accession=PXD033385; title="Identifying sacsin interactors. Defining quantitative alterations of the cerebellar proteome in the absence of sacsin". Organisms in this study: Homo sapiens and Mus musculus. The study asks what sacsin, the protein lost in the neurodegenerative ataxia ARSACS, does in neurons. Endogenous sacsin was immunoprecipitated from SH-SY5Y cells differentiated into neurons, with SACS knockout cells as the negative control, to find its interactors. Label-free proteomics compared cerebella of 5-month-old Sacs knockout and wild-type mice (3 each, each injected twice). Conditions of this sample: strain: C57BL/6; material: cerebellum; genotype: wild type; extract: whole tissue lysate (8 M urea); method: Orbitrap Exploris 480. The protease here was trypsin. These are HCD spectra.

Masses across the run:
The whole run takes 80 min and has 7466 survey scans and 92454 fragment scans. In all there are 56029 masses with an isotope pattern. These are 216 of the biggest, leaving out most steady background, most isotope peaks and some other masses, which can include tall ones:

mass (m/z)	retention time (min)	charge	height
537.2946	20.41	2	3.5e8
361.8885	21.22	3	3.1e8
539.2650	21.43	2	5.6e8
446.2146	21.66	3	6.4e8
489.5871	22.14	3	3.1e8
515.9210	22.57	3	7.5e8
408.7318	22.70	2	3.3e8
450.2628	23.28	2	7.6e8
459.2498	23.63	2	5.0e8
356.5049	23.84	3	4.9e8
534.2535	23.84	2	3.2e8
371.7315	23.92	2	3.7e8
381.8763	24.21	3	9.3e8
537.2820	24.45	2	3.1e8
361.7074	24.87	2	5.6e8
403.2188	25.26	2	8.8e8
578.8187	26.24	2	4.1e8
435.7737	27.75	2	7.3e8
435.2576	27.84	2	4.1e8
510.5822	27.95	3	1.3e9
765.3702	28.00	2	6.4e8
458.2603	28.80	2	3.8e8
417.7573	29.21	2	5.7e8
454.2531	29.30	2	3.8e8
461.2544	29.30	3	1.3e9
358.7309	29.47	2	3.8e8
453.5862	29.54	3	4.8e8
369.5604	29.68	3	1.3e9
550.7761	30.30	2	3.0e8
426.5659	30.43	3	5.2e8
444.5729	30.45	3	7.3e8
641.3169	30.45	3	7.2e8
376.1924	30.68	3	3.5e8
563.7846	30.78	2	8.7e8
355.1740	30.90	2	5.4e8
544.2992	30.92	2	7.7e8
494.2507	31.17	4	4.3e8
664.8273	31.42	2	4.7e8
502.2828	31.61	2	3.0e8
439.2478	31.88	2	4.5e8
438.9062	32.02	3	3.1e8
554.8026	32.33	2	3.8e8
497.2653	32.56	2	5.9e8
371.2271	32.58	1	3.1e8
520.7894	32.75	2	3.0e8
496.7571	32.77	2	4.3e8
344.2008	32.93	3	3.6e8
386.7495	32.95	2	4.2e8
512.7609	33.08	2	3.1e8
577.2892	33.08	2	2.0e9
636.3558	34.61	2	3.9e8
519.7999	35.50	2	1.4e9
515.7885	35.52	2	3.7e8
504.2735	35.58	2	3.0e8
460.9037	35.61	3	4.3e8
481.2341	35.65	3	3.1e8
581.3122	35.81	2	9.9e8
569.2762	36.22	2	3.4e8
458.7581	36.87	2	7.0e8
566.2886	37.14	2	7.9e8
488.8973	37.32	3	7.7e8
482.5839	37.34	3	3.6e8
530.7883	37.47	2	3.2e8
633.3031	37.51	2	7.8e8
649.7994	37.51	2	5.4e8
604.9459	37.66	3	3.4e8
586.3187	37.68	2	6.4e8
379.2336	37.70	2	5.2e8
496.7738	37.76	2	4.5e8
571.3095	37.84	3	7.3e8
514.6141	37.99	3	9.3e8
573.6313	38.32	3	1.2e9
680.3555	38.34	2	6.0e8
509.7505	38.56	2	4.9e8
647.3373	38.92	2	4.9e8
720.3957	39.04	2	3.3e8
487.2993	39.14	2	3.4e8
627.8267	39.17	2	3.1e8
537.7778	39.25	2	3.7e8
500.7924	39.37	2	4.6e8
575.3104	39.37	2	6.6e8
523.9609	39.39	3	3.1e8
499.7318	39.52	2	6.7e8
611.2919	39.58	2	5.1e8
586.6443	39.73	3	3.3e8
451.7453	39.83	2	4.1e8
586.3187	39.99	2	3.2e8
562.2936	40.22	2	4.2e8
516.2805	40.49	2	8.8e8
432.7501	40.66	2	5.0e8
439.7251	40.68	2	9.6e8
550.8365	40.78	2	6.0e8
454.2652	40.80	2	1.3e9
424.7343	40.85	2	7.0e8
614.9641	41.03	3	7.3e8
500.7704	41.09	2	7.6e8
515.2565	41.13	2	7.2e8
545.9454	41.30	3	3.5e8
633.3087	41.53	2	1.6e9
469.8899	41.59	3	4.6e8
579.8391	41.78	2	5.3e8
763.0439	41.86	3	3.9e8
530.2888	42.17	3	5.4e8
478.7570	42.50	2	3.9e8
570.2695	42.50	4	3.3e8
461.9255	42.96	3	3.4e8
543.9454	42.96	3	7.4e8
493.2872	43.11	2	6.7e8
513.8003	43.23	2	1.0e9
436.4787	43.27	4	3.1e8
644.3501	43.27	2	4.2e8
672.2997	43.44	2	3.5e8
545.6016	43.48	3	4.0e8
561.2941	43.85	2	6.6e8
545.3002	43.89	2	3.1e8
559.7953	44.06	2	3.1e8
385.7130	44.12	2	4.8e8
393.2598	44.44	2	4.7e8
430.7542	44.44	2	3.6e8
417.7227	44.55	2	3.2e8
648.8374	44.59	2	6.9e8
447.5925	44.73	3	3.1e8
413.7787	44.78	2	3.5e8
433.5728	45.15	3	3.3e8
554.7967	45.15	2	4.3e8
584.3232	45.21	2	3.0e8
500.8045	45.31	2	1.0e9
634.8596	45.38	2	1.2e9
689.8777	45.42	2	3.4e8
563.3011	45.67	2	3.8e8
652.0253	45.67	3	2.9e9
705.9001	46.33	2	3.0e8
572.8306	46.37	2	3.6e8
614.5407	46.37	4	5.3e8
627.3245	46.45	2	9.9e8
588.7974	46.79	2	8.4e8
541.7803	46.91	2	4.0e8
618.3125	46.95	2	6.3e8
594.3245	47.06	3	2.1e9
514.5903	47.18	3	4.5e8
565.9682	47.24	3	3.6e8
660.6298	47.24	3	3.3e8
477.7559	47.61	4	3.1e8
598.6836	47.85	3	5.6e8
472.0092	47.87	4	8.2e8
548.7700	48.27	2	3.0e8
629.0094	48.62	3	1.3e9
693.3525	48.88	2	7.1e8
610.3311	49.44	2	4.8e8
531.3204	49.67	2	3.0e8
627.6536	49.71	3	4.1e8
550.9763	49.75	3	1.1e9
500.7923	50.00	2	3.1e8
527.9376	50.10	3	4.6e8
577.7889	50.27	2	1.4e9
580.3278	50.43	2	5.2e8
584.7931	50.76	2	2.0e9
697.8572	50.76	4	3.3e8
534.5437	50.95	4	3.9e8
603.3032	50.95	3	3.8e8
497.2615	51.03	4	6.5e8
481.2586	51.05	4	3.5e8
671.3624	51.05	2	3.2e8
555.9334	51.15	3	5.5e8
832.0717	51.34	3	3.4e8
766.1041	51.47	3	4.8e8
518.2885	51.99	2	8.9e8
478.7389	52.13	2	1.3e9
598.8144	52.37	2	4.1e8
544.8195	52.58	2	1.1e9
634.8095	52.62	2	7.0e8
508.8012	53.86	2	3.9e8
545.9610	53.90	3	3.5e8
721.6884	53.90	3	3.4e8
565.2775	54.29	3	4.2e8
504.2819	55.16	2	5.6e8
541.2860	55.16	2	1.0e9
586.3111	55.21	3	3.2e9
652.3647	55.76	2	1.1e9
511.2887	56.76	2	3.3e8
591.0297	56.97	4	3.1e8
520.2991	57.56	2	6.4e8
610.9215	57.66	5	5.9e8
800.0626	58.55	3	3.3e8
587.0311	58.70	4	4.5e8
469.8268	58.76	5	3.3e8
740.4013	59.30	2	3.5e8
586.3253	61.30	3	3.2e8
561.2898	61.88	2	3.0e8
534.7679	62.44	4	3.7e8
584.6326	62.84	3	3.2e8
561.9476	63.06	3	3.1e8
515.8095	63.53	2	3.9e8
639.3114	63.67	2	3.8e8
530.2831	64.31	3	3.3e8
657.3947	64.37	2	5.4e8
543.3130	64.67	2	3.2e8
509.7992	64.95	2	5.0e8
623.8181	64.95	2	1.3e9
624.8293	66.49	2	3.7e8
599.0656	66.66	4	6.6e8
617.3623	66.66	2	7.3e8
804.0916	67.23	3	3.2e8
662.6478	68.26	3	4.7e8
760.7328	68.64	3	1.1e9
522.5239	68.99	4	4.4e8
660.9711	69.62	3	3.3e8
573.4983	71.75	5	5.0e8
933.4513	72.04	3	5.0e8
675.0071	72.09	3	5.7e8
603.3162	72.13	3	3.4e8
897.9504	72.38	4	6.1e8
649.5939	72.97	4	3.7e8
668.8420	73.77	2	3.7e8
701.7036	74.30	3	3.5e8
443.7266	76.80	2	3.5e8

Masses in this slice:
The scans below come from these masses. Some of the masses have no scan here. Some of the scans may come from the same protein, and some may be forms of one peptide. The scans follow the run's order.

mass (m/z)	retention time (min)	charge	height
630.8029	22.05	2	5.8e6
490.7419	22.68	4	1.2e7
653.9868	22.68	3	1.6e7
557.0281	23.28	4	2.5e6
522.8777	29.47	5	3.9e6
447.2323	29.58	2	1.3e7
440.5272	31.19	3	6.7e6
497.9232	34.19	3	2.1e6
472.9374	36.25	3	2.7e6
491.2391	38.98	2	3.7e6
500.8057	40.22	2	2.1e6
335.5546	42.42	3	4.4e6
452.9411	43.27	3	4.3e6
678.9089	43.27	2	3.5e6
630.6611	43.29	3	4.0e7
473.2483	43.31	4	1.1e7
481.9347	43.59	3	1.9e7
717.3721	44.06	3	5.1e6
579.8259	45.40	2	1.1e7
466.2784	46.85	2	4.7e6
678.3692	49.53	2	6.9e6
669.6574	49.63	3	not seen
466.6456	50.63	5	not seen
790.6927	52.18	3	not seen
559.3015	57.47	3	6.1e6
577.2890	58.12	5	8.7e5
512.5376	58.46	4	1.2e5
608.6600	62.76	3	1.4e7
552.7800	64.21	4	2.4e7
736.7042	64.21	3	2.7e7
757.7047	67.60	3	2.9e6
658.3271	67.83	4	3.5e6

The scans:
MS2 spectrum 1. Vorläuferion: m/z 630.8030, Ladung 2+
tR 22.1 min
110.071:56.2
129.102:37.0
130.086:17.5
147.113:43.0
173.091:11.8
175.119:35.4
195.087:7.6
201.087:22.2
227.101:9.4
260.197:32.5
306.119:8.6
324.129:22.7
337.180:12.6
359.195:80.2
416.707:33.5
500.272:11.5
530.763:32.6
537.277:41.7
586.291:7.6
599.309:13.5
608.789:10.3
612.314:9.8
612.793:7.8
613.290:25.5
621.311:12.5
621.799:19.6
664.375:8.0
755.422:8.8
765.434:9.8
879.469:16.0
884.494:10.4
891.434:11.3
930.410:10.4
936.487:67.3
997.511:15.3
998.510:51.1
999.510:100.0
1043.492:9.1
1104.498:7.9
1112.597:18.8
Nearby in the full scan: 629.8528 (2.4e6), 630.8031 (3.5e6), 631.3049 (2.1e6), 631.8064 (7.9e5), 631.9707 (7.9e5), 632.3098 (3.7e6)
Peak assignments: y1 175.119, y6^2+ 359.195, y7^2+ 416.707, y9^2+ 530.763, b2 201.087, y5-17 599.309, y8-17 930.410, y9-17 1043.492, a2 173.091, p-18^2+ 621.799
Call: AELDDTPMRGR
Estimated confidence: 90%
Protein: Splicing factor, proline- and glutamine-rich (Sfpq, Q8VIJ6)

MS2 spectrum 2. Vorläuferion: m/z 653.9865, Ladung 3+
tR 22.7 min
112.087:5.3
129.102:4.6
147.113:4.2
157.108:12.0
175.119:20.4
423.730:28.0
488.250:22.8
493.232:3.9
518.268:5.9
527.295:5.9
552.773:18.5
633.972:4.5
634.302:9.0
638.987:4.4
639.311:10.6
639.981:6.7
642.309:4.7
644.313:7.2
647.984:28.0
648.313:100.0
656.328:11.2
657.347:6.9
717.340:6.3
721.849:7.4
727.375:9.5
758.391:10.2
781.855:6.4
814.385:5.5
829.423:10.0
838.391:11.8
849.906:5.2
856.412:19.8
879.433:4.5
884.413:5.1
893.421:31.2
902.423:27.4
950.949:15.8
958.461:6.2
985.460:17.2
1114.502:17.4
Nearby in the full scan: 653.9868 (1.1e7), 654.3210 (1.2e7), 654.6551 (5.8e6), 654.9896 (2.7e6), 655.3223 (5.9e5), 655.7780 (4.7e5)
Peak assignments: y1 175.119, y5 518.268, y8^2+ 423.730, y9^2+ 488.250, y10^2+ 552.773, y13^2+ 717.340, y14^2+ 781.855, y15^2+ 838.391, y16^2+ 902.423, b4 527.295, b5 656.328, b6 727.375, b7 856.412, b8 985.460, b8^2+ 493.232, b9 1114.502, b12^2+ 721.849, b14^2+ 814.385, b15^2+ 849.906, b16^2+ 893.421, y1-18 157.108, y6-17 657.347, y7-17 758.391, y8-17 829.423, y9-17 958.461, b5-17 639.311, b16-18^2+ 884.413, p-18^3+ 647.984, p-17^3+ 648.313, imm. R-17 112.087
Call: RQLEEAEEEATRANASR
Estimated confidence: 99%
Protein: Myosin-10 (Myh10, Q61879)

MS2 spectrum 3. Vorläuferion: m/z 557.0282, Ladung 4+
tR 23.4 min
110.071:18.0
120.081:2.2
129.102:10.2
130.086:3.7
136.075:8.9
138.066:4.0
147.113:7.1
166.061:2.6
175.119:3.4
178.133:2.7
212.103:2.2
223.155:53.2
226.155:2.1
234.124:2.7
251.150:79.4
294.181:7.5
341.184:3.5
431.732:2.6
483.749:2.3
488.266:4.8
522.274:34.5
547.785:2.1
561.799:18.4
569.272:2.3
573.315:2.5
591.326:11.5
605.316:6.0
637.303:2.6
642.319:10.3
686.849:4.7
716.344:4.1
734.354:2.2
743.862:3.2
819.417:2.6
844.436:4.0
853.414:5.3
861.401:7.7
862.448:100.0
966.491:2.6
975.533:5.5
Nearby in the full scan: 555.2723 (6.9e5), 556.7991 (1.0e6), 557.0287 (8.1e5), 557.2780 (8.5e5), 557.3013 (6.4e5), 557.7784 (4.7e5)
Peak assignments: y1 175.119, y9^2+ 561.799, y10^2+ 605.316, y11^2+ 686.849, y12^2+ 743.862, b5 642.319, b7 853.414, b12-17^2+ 734.354, imm. H 110.071, imm. F 120.081, imm. Y 136.075
Call: RLQEDPNYSPQRFPNAHR
Estimated confidence: 90%
Protein: Large proline-rich protein BAG6 (Bag6, Q9Z1R2)

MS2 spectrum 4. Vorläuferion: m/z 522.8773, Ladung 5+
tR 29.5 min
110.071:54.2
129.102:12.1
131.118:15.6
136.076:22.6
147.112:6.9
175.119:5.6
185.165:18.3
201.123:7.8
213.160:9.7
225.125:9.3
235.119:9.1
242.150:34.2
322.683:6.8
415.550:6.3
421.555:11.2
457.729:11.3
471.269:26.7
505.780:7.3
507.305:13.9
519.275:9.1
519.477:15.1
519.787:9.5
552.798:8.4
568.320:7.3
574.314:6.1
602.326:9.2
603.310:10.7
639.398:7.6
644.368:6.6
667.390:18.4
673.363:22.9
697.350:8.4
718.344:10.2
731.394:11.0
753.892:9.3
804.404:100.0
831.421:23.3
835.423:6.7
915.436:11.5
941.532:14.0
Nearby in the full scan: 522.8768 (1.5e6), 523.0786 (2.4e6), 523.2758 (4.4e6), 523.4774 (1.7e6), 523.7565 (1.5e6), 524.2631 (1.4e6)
Peak assignments: y1 147.112, y4 507.305, y5 644.368, y5^2+ 322.683, y6 731.394, y8 941.532, y8^2+ 471.269, y9^2+ 552.798, b5 568.320, b6 667.390, b9^2+ 519.787, b11^3+ 421.555, b12^2+ 697.350, b13^2+ 753.892, b14^2+ 835.423, y1-18 129.102, a6 639.398, p-18^5+ 519.275, p-17^5+ 519.477, internal-LS 201.123, internal-HP 235.119, imm. H 110.071, imm. Y 136.076
Call: NRLPSVHPHHSMLYPLSHGFRK
Estimated confidence: 99%
Protein: UDP-N-acetylglucosamine--peptide N-acetylglucosaminyltransferase 110 kDa subunit (Ogt, Q8CGY8)

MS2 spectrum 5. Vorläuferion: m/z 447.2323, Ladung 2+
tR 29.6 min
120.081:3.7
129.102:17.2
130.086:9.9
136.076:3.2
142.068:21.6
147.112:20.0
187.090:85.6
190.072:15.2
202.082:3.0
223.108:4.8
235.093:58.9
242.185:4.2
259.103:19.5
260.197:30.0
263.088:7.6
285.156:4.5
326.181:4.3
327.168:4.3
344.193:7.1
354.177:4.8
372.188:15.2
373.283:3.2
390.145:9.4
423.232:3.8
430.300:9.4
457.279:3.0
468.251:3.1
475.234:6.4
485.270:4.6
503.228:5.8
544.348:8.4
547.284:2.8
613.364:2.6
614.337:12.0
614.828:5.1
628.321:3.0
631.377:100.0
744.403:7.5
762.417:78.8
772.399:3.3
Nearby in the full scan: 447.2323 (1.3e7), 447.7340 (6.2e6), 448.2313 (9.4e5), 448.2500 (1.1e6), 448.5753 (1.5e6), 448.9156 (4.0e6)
Peak assignments: y1 147.112, y2 260.197, y3 373.283, y4 430.300, y5 544.348, y6 631.377, y7 762.417, b2 263.088, y1-18 129.102, y1-17 130.086, y2-18 242.185, y6-18 613.364, y7-18 744.403, a2 235.093, internal-SN 202.082, internal-SNG 259.103, internal-NGI 285.156, internal-SNGI 372.188, internal-MSNG 390.145
Call: MMSNGILK
Estimated confidence: 99%
Protein: Adenosylhomocysteinase (Ahcy, P50247)

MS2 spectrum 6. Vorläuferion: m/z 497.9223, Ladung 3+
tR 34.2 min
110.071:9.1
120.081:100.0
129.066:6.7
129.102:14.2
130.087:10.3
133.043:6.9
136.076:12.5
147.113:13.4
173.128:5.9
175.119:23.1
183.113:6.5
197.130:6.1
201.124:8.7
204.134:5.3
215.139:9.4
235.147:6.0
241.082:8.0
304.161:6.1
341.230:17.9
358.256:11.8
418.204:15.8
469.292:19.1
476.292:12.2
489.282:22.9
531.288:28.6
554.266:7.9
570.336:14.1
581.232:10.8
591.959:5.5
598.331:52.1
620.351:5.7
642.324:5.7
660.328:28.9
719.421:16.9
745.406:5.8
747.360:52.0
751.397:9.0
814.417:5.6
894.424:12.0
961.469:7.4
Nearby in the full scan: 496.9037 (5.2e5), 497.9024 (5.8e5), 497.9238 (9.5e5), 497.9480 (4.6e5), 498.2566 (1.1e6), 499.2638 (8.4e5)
Peak assignments: y1 175.119, y2 304.161, y3 418.204, y4 531.288, y5 660.328, y6 747.360, y7 894.424, b3 341.230, b4 469.292, b4^2+ 235.147, b5 598.331, b6 745.406, b8 961.469, y5-18 642.324, b7-18 814.417, a5 570.336, imm. F 120.081
Call: RALQEFSELNER
Estimated confidence: 99%
Protein: Serine/threonine-protein kinase MRCK beta (Cdc42bpb, Q7TT50)

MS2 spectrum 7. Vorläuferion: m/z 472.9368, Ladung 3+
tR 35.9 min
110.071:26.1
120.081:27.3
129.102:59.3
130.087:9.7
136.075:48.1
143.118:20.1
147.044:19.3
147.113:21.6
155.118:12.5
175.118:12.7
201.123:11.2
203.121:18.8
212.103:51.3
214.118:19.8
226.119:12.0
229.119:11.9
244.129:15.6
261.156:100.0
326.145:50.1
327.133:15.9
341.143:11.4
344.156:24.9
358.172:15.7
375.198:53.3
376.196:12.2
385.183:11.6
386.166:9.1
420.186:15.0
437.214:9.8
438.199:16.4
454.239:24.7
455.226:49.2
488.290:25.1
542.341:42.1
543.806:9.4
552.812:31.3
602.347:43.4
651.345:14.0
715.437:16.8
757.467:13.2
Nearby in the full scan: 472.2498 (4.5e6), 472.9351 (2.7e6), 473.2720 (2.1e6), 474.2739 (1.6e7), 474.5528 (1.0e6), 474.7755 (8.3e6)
Peak assignments: y1 147.113, y5 542.341, y7 757.467, y9^2+ 488.290, y10^2+ 552.812, y11^2+ 602.347, b2 214.118, y1-18 129.102, y1-17 130.087, y10-18^2+ 543.806, imm. F 120.081
Call: (+43.01)-GIVEFASKPAARK
Estimated confidence: 75%
Protein: Splicing factor, proline- and glutamine-rich (Sfpq, Q8VIJ6), if the peptide is right

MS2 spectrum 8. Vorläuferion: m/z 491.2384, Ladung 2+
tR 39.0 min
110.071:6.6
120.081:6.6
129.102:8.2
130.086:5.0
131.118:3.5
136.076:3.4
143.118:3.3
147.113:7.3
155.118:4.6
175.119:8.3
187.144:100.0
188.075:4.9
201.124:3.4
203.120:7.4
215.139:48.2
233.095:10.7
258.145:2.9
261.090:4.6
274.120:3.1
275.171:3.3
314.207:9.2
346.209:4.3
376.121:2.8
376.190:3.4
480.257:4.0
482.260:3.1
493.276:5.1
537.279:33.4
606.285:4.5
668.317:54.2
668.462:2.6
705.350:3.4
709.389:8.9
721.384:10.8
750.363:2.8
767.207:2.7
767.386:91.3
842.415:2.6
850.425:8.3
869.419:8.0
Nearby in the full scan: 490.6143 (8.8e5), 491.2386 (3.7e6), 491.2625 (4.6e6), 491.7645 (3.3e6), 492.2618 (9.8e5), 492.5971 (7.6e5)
Peak assignments: y1 147.113, y2 275.171, y3 346.209, y4 493.276, y6 721.384, y7 850.425, b2 261.090, b3 376.121, y1-18 129.102, y1-17 130.086, y2-17 258.145, a2 233.095, imm. F 120.081
Call: MEDIFAQK
Estimated confidence: 90%
Protein: 1-phosphatidylinositol 3-phosphate 5-kinase (Pikfyve, Q9Z1T6)

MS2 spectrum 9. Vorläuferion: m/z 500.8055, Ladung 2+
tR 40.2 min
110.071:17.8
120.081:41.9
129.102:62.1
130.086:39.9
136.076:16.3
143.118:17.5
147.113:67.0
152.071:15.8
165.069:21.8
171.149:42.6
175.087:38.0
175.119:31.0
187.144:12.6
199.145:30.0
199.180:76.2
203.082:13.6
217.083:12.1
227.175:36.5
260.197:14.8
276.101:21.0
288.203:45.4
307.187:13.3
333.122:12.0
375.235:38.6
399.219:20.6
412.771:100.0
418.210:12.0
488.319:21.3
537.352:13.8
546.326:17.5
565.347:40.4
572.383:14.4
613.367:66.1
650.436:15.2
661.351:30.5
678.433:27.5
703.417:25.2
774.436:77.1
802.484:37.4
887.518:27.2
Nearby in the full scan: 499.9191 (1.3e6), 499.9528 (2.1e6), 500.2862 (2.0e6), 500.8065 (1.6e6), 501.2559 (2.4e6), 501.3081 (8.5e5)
Peak assignments: y1 147.113, y2 260.197, y5 546.326, y6 661.351, y7 774.436, y8 887.518, b2 227.175, y1-18 129.102, y1-17 130.086, a2 199.180
Call: ILLDSAQLK
Estimated confidence: 99%
Protein: 1-phosphatidylinositol 3-phosphate 5-kinase (Pikfyve, Q9Z1T6)

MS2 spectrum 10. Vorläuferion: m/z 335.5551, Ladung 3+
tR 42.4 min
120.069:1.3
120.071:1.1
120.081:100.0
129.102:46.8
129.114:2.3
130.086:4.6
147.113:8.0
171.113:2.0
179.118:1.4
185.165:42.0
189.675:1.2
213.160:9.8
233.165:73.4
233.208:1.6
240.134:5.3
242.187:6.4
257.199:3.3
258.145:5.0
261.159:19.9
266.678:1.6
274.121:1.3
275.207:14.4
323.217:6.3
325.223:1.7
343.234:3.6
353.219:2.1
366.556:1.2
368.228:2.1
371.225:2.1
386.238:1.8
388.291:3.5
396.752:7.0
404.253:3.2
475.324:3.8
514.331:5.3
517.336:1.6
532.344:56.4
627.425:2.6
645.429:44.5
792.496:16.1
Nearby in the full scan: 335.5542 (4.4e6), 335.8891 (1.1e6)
Peak assignments: y1 147.113, y2 275.207, y3 388.291, y4 475.324, y5 532.344, y5^2+ 266.678, y6 645.429, y6^2+ 323.217, y7 792.496, y7^2+ 396.752, b2 213.160, y1-18 129.102, y1-17 130.086, y2-18 257.199, y5-18 514.331, a2 185.165, internal-LG 171.113, internal-LF-28 233.165, internal-LGS-18 240.134, internal-LK 242.187, internal-LGS 258.145, internal-LF 261.159, internal-LGSL 371.225, internal-GSLK 386.238, imm. F 120.081
Call: VLFLGSLKK
Estimated confidence: 99%
Protein: Coronin-2A (Coro2a, Q8C0P5)

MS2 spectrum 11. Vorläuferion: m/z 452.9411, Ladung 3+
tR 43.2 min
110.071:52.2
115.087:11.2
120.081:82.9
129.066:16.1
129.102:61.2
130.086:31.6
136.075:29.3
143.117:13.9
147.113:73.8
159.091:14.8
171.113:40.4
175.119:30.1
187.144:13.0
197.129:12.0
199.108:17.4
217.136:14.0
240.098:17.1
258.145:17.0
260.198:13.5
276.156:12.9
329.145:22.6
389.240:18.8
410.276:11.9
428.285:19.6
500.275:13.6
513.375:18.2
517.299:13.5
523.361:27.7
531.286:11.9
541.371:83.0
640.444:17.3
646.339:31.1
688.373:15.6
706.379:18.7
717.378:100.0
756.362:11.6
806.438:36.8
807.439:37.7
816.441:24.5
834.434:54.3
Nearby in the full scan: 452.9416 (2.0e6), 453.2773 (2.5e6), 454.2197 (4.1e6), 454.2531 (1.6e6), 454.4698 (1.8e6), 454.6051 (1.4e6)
Peak assignments: y1 147.113, y2 276.156, y3 389.240, y4 517.299, y5 646.339, y6 717.378, y7 816.441, b4 428.285, b5 541.371, b6 640.444, y1-18 129.102, y1-17 130.086, y2-18 258.145, y4-17 500.275, b4-18 410.276, b5-18 523.361, a5 513.375, internal-VA-28 143.117, internal-VA 171.113, internal-AEQ 329.145
Call: KLVSIVAEQLEK
Estimated confidence: 99%
Protein: UDP-N-acetylglucosamine--peptide N-acetylglucosaminyltransferase 110 kDa subunit (Ogt, Q8CGY8)

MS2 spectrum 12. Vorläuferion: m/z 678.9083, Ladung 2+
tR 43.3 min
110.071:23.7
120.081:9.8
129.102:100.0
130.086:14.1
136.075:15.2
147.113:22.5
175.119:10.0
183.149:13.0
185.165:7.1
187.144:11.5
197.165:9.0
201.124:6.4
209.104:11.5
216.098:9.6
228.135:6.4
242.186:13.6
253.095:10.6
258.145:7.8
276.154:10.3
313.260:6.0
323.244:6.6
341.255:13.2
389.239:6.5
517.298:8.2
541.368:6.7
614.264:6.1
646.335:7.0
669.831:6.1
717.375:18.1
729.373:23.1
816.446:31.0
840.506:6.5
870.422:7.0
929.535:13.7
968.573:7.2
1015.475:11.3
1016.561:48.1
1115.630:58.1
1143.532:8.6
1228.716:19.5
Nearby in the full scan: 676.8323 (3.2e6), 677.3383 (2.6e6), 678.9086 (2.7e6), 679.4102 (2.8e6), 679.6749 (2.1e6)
The same neutral mass as scan 11, at another charge and at about the same time. The peaks in common include scan 11's b5, y1, y2, y3, y4, y5, y6 and y7.
Peak assignments: y1 147.113, y2 276.154, y3 389.239, y4 517.298, y5 646.335, y6 717.375, y7 816.446, y8 929.535, y9 1016.561, y10 1115.630, y11 1228.716, b2 242.186, b3 341.255, b5 541.368, b8 840.506, b9 968.573, y1-18 129.102, y1-17 130.086, y2-18 258.145, b3-18 323.244, a3 313.260, internal-SI 201.124
Call: KLVSIVAEQLEK
Estimated confidence: 99%
Protein: UDP-N-acetylglucosamine--peptide N-acetylglucosaminyltransferase 110 kDa subunit (Ogt, Q8CGY8)

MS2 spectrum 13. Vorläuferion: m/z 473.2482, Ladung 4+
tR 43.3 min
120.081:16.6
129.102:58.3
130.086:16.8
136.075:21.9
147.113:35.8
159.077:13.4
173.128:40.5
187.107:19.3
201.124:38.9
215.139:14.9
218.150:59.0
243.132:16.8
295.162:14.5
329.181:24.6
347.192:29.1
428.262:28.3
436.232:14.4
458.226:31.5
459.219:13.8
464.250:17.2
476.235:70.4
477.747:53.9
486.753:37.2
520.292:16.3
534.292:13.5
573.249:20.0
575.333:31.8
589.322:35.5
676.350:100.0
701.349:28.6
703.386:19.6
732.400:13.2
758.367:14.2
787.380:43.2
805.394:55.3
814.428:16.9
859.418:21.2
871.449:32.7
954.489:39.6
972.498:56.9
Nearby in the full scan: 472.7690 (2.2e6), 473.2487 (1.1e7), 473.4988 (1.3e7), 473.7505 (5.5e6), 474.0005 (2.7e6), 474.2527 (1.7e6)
Peak assignments: y1 147.113, y2 218.150, y3 347.192, y4 476.235, y5 589.322, y5^2+ 295.162, y6 676.350, y7 805.394, b2^2+ 129.102, b6 701.349, b7 814.428, b8 871.449, b8^2+ 436.232, b9 972.498, b9^2+ 486.753, y1-17 130.086, y2-17 201.124, y3-18 329.181, y4-18 458.226, y7-18 787.380, b9-18 954.489, b9-18^2+ 477.747, b10-18^2+ 534.292, internal-GT 159.077, internal-TI 215.139, internal-IE 243.132
Call: KKVDDDLGTIESLEEAK
Estimated confidence: 99%
Protein: Myosin-10 (Myh10, Q61879)

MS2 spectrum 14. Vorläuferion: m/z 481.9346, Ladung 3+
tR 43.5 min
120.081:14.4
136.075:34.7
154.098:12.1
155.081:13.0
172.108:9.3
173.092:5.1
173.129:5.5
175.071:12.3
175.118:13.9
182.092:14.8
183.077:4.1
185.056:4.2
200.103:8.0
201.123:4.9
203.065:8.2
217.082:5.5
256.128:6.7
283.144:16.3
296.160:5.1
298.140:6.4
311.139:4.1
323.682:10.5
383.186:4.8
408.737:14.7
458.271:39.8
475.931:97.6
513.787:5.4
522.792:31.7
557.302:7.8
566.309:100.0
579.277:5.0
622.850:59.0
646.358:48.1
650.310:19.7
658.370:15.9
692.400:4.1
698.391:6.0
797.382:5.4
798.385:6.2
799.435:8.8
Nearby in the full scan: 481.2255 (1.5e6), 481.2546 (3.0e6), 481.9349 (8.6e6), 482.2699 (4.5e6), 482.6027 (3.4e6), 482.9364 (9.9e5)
Peak assignments: y1 175.118, y7^2+ 408.737, y8^2+ 458.271, y9^2+ 522.792, y10^2+ 566.309, y11^2+ 622.850, y12^2+ 658.370, b2 200.103, y6-17 698.391, y7-17 799.435, y9-18^2+ 513.787, y10-18^2+ 557.302, b2-18 182.092, b2-17 183.077, b3-17 296.160, a2 172.108, p-18^3+ 475.931, internal-TA-18 155.081, internal-TA 173.092, internal-LS-28 173.129, internal-LS 201.123, internal-SE 217.082
Call: QALSEVTAALRER
Estimated confidence: 99%
Protein: Stromal interaction molecule 1 (Stim1, P70302)

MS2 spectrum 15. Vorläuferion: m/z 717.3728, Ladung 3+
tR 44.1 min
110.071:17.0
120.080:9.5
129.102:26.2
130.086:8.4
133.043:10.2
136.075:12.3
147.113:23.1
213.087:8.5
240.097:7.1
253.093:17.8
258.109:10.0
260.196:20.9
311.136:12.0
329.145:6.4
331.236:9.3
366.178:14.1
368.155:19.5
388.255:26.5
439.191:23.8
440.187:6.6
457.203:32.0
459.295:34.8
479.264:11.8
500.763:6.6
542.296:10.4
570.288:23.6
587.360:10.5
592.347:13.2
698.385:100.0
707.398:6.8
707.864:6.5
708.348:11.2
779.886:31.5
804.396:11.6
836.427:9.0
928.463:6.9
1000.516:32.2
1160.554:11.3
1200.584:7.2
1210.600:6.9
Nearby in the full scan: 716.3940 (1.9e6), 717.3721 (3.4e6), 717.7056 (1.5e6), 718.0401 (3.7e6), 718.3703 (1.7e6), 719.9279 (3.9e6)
Peak assignments: y1 147.113, y8 804.396, y10 1000.516, y10^2+ 500.763, y11 1160.554, y15^2+ 779.886, y16^2+ 836.427, b2 253.093, b3 366.178, b4 479.264, b5 592.347, y1-18 129.102, y1-17 130.086, imm. H 110.071, imm. C(cam) 133.043
Call: DHILLPTSIC(+57.02)PVSGDRQGGK
Estimated confidence: 90%
Protein: Diacylglycerol kinase gamma (Dgkg, Q91WG7)

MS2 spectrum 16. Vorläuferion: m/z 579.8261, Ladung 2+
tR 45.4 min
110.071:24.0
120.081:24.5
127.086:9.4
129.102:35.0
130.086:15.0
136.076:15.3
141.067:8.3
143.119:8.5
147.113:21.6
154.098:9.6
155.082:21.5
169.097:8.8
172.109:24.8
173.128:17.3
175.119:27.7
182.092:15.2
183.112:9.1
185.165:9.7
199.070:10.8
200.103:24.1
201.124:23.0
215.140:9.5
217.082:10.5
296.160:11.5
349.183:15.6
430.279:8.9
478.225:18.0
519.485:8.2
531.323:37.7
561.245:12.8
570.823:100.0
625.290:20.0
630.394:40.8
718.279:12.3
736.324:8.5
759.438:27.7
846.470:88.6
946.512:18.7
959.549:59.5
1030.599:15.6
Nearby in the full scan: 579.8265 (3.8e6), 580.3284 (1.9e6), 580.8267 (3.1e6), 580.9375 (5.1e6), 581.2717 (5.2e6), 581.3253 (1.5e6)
Peak assignments: y1 175.119, y4 430.279, y5 531.323, y6 630.394, y7 759.438, y8 846.470, y9 959.549, y10 1030.599, b2 200.103, b2-18 182.092, b3-17 296.160, a2 172.109, p-18^2+ 570.823, internal-LS-28 173.128, internal-LS-18 183.112, internal-SE-18 199.070, internal-LS 201.124, internal-SE 217.082
Call: QALSEVTAALR
Estimated confidence: 99%
Protein: Stromal interaction molecule 1 (Stim1, P70302)

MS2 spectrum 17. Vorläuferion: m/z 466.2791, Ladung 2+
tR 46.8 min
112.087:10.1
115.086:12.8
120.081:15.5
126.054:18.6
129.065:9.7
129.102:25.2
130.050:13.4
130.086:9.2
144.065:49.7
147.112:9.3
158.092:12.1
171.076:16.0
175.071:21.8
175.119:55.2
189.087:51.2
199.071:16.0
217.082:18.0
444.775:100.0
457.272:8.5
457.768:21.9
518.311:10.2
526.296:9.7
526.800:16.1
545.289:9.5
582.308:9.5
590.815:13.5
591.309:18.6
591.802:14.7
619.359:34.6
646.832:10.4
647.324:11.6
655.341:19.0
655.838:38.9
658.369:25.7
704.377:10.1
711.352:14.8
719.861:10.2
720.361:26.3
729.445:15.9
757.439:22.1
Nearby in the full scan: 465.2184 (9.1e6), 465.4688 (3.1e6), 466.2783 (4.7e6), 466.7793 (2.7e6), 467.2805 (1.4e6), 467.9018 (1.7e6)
Peak assignments: y1 175.119, y4 518.311, y5 619.359, b4 545.289, b5 658.369, b6 757.439, y1-17 158.092, a1 129.102, a6 729.445, p-18^2+ 457.272, p-17^2+ 457.768, imm. R-17 112.087
Call: (+43.01)-LRTMLVR
Estimated confidence: 55%
Protein: Septin-4 (Septin4, P28661), if the peptide is right

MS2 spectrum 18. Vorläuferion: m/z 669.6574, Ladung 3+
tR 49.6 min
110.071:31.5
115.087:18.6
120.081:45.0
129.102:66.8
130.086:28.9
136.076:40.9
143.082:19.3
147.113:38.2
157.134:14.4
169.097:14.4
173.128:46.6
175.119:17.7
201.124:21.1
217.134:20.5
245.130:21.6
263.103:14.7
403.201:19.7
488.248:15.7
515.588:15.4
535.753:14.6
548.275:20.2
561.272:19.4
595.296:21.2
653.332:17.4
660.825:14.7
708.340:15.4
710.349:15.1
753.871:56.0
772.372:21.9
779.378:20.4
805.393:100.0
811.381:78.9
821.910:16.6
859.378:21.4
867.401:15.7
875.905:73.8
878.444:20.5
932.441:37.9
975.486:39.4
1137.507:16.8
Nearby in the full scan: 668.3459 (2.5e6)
Peak assignments: y1 175.119, y6 561.272, y7 708.340, y8 805.393, y8^2+ 403.201, b9 859.378, imm. F 120.081
Call: QSTSEPASAPFVPFSGGGQR
Estimated confidence: 90%
Competing matches: AALEDSNGSSELQEIMRR with an M+1 precursor [5%]
Different peptides fit this precursor.
Protein: Tether containing UBX domain for GLUT4 (Aspscr1, Q8VBT9)

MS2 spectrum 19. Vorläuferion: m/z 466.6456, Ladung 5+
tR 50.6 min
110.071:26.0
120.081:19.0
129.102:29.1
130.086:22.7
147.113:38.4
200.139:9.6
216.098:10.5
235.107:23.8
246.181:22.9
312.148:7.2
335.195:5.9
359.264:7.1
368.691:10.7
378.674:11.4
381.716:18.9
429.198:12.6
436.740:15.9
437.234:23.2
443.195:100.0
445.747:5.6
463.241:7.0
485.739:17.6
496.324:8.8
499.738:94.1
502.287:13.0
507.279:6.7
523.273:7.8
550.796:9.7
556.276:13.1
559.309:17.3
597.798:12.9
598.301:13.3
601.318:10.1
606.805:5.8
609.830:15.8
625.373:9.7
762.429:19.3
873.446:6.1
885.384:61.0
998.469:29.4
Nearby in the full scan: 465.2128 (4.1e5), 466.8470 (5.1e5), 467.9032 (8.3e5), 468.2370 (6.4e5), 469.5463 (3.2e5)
Peak assignments: y1 147.113, y2 246.181, y3 359.264, y4 496.324, y6 762.429, y6^2+ 381.716, y7^2+ 445.747, y8^2+ 502.287, y8^3+ 335.195, y9^2+ 559.309, y10^2+ 609.830, b6^2+ 378.674, b7 885.384, b7^2+ 443.195, b8 998.469, b8^2+ 499.738, b9^2+ 556.276, b10^2+ 606.805, y1-18 129.102, y1-17 130.086, y7-18^2+ 436.740, y7-17^2+ 437.234, y9-17^2+ 550.796, y10-17^2+ 601.318, b10-18^2+ 597.798, a2 235.107, p-17^5+ 463.241, internal-TN 216.098, imm. H 110.071, imm. F 120.081, b10-18^2+ isotope 598.301
Call: DFHREAELLTNLQHEHIVK
Estimated confidence: 99%
Protein: BDNF/NT-3 growth factors receptor (Ntrk2, P15209)

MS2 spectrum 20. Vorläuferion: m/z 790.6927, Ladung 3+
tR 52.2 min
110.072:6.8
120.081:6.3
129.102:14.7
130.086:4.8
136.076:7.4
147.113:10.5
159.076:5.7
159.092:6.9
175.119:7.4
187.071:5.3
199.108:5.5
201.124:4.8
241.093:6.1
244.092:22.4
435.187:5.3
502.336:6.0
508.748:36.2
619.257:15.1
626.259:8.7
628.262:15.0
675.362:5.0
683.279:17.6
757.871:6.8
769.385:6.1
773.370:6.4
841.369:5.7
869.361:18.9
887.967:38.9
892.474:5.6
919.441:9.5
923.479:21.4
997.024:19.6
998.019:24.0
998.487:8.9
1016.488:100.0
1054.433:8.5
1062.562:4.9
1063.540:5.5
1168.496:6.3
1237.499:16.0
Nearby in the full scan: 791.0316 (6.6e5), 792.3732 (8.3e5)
Peak assignments: y1 147.113, y7 675.362, y9 919.441, y10 1016.488, y10^2+ 508.748, b5 626.259, b6 683.279, b7 869.361, b7^2+ 435.187, b9 1054.433, b10 1168.496, b11^2+ 628.262, y1-18 129.102, y1-17 130.086, y8-17 773.370, y10-18 998.487, b11-18 1237.499, b11-18^2+ 619.257, a7 841.369, internal-GT 159.076, internal-SL 201.124, imm. H 110.072, imm. W 159.092
Call: (+42.01)-MDHSLGWQGNSVPEDGTEAGIK
Estimated confidence: 90%
Protein: Septin-4 (Septin4, P28661)

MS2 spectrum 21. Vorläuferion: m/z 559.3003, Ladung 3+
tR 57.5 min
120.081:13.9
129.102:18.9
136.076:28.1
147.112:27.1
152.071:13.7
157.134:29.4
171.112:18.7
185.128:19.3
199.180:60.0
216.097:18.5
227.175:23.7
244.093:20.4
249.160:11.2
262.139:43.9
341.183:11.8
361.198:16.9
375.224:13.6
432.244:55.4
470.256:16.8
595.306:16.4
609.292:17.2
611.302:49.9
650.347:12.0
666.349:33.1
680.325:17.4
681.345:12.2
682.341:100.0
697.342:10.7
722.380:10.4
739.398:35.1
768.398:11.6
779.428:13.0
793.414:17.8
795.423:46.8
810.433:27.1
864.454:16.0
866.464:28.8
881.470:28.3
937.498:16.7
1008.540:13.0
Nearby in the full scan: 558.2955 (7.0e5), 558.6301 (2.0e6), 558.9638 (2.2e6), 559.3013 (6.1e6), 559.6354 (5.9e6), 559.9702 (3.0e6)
Peak assignments: y1 147.112, y6^2+ 361.198, b7 739.398, y1-18 129.102, b7-17 722.380, imm. F 120.081
Call: GQVKTQPSQRPFSSK with an M+1 precursor
Estimated confidence: 30%
Competing matches: PTSIRVREGADATFR [25%]
Different peptides fit this precursor.
Protein: Lysosomal-trafficking regulator (Lyst, P97412), if the peptide is right

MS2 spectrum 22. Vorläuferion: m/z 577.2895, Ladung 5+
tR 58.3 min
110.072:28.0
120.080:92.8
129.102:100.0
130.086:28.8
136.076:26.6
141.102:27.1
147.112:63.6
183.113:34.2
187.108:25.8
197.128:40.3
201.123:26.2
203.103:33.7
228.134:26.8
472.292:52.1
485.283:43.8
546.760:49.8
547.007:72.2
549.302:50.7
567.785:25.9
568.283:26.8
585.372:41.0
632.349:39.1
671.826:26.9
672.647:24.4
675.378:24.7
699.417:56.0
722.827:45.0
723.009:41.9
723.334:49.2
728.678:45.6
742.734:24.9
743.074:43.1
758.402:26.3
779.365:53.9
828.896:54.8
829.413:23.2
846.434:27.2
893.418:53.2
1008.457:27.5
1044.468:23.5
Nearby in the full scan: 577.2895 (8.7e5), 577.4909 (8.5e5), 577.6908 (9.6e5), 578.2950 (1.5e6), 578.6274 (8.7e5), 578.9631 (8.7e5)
Peak assignments: y1 147.112, y6 675.378, y13^2+ 722.827, y14^2+ 779.365, y15^2+ 828.896, y16^2+ 893.418, y18^2+ 1008.457, y18^3+ 672.647, y20^3+ 728.678, b4 472.292, b5 585.372, b6 699.417, b10^2+ 549.302, y1-18 129.102, y1-17 130.086, y8-18 829.413, b4-17^2+ 228.134, internal-PV 197.128, imm. H 110.072, imm. F 120.080, y13^2+ isotope 723.334
Call: KFPVLNPATEEVICHVEEGDKADVDK
Estimated confidence: 90%
Protein: Aldehyde dehydrogenase 1A1 (Aldh1a1, P24549) (or a close relative)

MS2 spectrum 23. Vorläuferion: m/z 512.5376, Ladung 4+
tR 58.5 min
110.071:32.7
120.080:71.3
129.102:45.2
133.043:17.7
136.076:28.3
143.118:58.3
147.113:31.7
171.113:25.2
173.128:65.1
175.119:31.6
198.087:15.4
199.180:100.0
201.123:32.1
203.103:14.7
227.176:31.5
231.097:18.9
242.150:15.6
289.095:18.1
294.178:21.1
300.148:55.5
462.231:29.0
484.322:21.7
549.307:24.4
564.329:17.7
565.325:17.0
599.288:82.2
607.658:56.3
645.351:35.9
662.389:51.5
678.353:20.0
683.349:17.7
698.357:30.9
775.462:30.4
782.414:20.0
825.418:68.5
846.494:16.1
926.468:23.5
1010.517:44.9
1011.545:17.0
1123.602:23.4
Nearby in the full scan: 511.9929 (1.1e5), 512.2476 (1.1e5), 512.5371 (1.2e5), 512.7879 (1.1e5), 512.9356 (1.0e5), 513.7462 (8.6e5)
Peak assignments: y1 175.119, y4 462.231, y5 599.288, y5^2+ 300.148, y6 698.357, y8 926.468, y17^3+ 607.658, y18^3+ 645.351, b2 227.176, a2 199.180, imm. H 110.071
Call: LLEAARPSAVLDLVHSAER
Estimated confidence: 90%
Protein: Cytoplasmic tRNA 2-thiolation protein 1 (Ctu1, Q99J10)

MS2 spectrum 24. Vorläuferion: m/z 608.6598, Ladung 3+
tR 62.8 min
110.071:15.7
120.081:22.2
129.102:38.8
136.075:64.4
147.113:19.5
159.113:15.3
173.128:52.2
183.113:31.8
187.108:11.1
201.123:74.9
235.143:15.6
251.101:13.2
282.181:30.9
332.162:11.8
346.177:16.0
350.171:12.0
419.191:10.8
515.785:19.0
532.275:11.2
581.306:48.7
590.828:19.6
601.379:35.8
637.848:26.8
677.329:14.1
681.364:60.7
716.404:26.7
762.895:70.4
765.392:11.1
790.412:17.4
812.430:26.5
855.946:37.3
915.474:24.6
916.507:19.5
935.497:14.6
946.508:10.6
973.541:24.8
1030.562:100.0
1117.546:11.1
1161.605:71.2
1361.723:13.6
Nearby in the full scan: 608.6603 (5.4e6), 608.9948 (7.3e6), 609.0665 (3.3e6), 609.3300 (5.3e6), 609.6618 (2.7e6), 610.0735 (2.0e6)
Peak assignments: y1 147.113, y5 601.379, y6 716.404, y9 973.541, y10 1030.562, y10^2+ 515.785, y11 1161.605, y11^2+ 581.306, y12^2+ 637.848, y13 1361.723, y13^2+ 681.364, y14^2+ 762.895, y15^2+ 812.430, y16^2+ 855.946, b2 201.123, y1-18 129.102, b2-18 183.113, b3-18 282.181, b5-18 532.275, a2 173.128, internal-YS 251.101, internal-SIM 332.162, internal-SVY 350.171, imm. Y 136.075
Call: ISVYSIMGGSIDGLRQK
Estimated confidence: 99%
Protein: Protein transport protein Sec31A (Sec31a, Q3UPL0)
Likely co-fragmented peptide: VSHALAEGLGVIAC(+57.02)IGEK [z=3] - b2 187.108, y6 677.329, b8 765.392, y7 790.412, b10 935.497, y9 946.508

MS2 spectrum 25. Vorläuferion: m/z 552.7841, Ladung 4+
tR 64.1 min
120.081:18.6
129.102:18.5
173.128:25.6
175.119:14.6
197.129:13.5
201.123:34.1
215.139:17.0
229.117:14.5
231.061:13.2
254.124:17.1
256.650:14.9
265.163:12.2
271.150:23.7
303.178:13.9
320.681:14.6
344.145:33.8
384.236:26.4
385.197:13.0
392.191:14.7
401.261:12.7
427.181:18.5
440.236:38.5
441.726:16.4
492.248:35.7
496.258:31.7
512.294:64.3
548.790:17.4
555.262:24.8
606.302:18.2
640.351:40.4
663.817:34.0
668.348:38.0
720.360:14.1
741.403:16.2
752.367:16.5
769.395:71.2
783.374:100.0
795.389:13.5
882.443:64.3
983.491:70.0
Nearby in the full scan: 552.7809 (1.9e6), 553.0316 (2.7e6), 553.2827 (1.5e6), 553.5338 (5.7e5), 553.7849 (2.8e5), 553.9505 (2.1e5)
Peak assignments: y1 175.119, y2 303.178, y3 440.236, y4 555.262, y5 668.348, y6 783.374, y6^2+ 392.191, y7 882.443, y7^2+ 441.726, y8 983.491, y8^2+ 492.248, y9^2+ 548.790, y10^2+ 606.302, y11^2+ 663.817, y12^2+ 720.360, b2 271.150, b3 384.236, b4 512.294, b4^2+ 256.650, b5 640.351, b5^2+ 320.681, b6 769.395, b6^2+ 385.197, b2-17 254.124, b6-17 752.367, a6 741.403, internal-TV-28 173.128, internal-LT-18 197.129, internal-TV 201.123, internal-LT 215.139, internal-LD 229.117, internal-DD 231.061, internal-LDD 344.145
Call: NRLQQELDDLTVDLDHQR
Estimated confidence: 90%
Protein: Myosin-10 (Myh10, Q61879)

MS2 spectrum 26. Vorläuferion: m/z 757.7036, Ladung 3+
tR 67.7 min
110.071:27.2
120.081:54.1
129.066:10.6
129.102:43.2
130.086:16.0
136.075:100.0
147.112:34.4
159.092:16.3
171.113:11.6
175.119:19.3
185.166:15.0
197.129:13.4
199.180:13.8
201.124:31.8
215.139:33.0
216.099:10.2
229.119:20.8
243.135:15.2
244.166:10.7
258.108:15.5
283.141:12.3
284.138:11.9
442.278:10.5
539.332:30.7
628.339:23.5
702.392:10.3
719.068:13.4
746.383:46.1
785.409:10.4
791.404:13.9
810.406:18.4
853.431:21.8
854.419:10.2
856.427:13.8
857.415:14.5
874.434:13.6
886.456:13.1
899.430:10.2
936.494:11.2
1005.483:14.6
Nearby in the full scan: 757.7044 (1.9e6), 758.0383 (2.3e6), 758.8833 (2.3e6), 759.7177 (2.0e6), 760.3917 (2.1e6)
Peak assignments: y1 147.112, y6 746.383, y7 874.434, y8 1005.483, y1-18 129.102, y1-17 130.086, y7-18 856.427, y7-17 857.415, a2 199.180, imm. W 159.092
Call: LLPMQVDGEPWMQPQC(+57.02)TIK
Estimated confidence: 60%
Protein: Diacylglycerol kinase gamma (Dgkg, Q91WG7), if the peptide is right

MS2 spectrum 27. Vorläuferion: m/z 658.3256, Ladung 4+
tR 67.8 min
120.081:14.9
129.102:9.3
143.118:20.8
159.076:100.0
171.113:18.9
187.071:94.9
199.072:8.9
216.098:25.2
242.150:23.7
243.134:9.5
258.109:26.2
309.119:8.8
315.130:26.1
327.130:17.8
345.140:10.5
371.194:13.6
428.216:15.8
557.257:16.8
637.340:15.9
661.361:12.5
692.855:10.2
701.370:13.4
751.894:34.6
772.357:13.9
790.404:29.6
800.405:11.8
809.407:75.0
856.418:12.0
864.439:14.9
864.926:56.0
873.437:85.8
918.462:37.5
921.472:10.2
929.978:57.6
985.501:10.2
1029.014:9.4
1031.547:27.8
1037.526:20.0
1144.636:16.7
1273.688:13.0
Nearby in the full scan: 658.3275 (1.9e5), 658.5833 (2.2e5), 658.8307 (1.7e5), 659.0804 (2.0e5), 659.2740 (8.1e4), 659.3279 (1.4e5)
Peak assignments: y5 661.361, y6 790.404, y7 918.462, y8 1031.547, y9 1144.636, y10^2+ 637.340, y11^2+ 701.370, y12^2+ 751.894, y13^2+ 809.407, y14^2+ 873.437, y15^2+ 929.978, y17^2+ 1037.526, b2 187.071, b3 258.109, b4 315.130, b5 428.216, b6 557.257, y1-18 129.102, y11-17^2+ 692.855, y13-18^2+ 800.405, y14-18^2+ 864.439, y14-17^2+ 864.926, y15-17^2+ 921.472, y16-17^2+ 985.501, y17-17^2+ 1029.014, a2 159.076, internal-GL-28 143.118, internal-GL 171.113, internal-SQ 216.098, internal-QL 242.150, internal-LE 243.134, internal-ESQ-18 327.130, internal-ESQ 345.140, internal-QEL 371.194
Call: DAAGLESQLQDTQELLQEETRQK
Estimated confidence: 99%
Protein: Myosin-10 (Myh10, Q61879)

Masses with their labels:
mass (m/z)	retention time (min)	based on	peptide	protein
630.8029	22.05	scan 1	AELDDTPMRGR	Sfpq
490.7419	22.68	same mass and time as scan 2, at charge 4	RQLEEAEEEATRANASR	Myh10
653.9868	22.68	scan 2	RQLEEAEEEATRANASR	Myh10
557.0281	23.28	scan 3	RLQEDPNYSPQRFPNAHR	Bag6
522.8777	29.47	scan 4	NRLPSVHPHHSMLYPLSHGFRK	Ogt
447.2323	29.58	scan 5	MMSNGILK	Ahcy
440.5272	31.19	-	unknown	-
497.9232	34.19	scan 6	RALQEFSELNER	Cdc42bpb
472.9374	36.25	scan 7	(+43.01)-GIVEFASKPAARK (uncertain)	Sfpq, if the peptide is right
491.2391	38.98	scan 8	MEDIFAQK	Pikfyve
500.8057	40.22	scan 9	ILLDSAQLK	Pikfyve
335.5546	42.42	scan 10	VLFLGSLKK	Coro2a
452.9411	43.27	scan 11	KLVSIVAEQLEK	Ogt
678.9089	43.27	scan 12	KLVSIVAEQLEK	Ogt
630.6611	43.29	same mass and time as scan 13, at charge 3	KKVDDDLGTIESLEEAK	Myh10
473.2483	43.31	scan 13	KKVDDDLGTIESLEEAK	Myh10
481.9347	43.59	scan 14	QALSEVTAALRER	Stim1
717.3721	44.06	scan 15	DHILLPTSIC(+57.02)PVSGDRQGGK	Dgkg
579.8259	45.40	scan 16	QALSEVTAALR	Stim1
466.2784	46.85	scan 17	(+43.01)-LRTMLVR (uncertain)	Septin4, if the peptide is right
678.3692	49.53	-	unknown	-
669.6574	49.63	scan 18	QSTSEPASAPFVPFSGGGQR	Aspscr1
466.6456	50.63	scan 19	DFHREAELLTNLQHEHIVK	Ntrk2
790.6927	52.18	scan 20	(+42.01)-MDHSLGWQGNSVPEDGTEAGIK	Septin4
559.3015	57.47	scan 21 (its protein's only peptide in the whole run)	GQVKTQPSQRPFSSK with an M+1 precursor (only a guess)	Lyst, if the peptide is right (rests on one peptide)
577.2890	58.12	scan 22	KFPVLNPATEEVICHVEEGDKADVDK	Aldh1a1 (or a close relative)
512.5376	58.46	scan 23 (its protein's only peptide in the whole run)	LLEAARPSAVLDLVHSAER	Ctu1 (rests on one peptide)
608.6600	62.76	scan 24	ISVYSIMGGSIDGLRQK	Sec31a
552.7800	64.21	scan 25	NRLQQELDDLTVDLDHQR	Myh10
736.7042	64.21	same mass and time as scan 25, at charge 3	NRLQQELDDLTVDLDHQR	Myh10
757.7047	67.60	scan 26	LLPMQVDGEPWMQPQC(+57.02)TIK (uncertain)	Dgkg, if the peptide is right
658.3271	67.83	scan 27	DAAGLESQLQDTQELLQEETRQK	Myh10

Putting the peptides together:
- Scans 2, 13, 25 and 27: 4 peptides of Myosin-10 (Myh10, Q61879). These scans cover residues 1309-1331, 1378-1394, 1423-1440 and 1884-1900 of its 1976 residues.
- Scans 4, 11 and 12: 2 peptides of UDP-N-acetylglucosamine--peptide N-acetylglucosaminyltransferase 110 kDa subunit (Ogt, Q8CGY8). These scans cover residues 488-521 of its 1046 residues.
- Scans 8 and 9: 2 peptides of 1-phosphatidylinositol 3-phosphate 5-kinase (Pikfyve, Q9Z1T6). These scans cover residues 348-356 and 1446-1453 of its 2097 residues.
- Scans 14 and 16: 2 peptides of Stromal interaction molecule 1 (Stim1, P70302). These scans cover residues 414-426 of its 685 residues.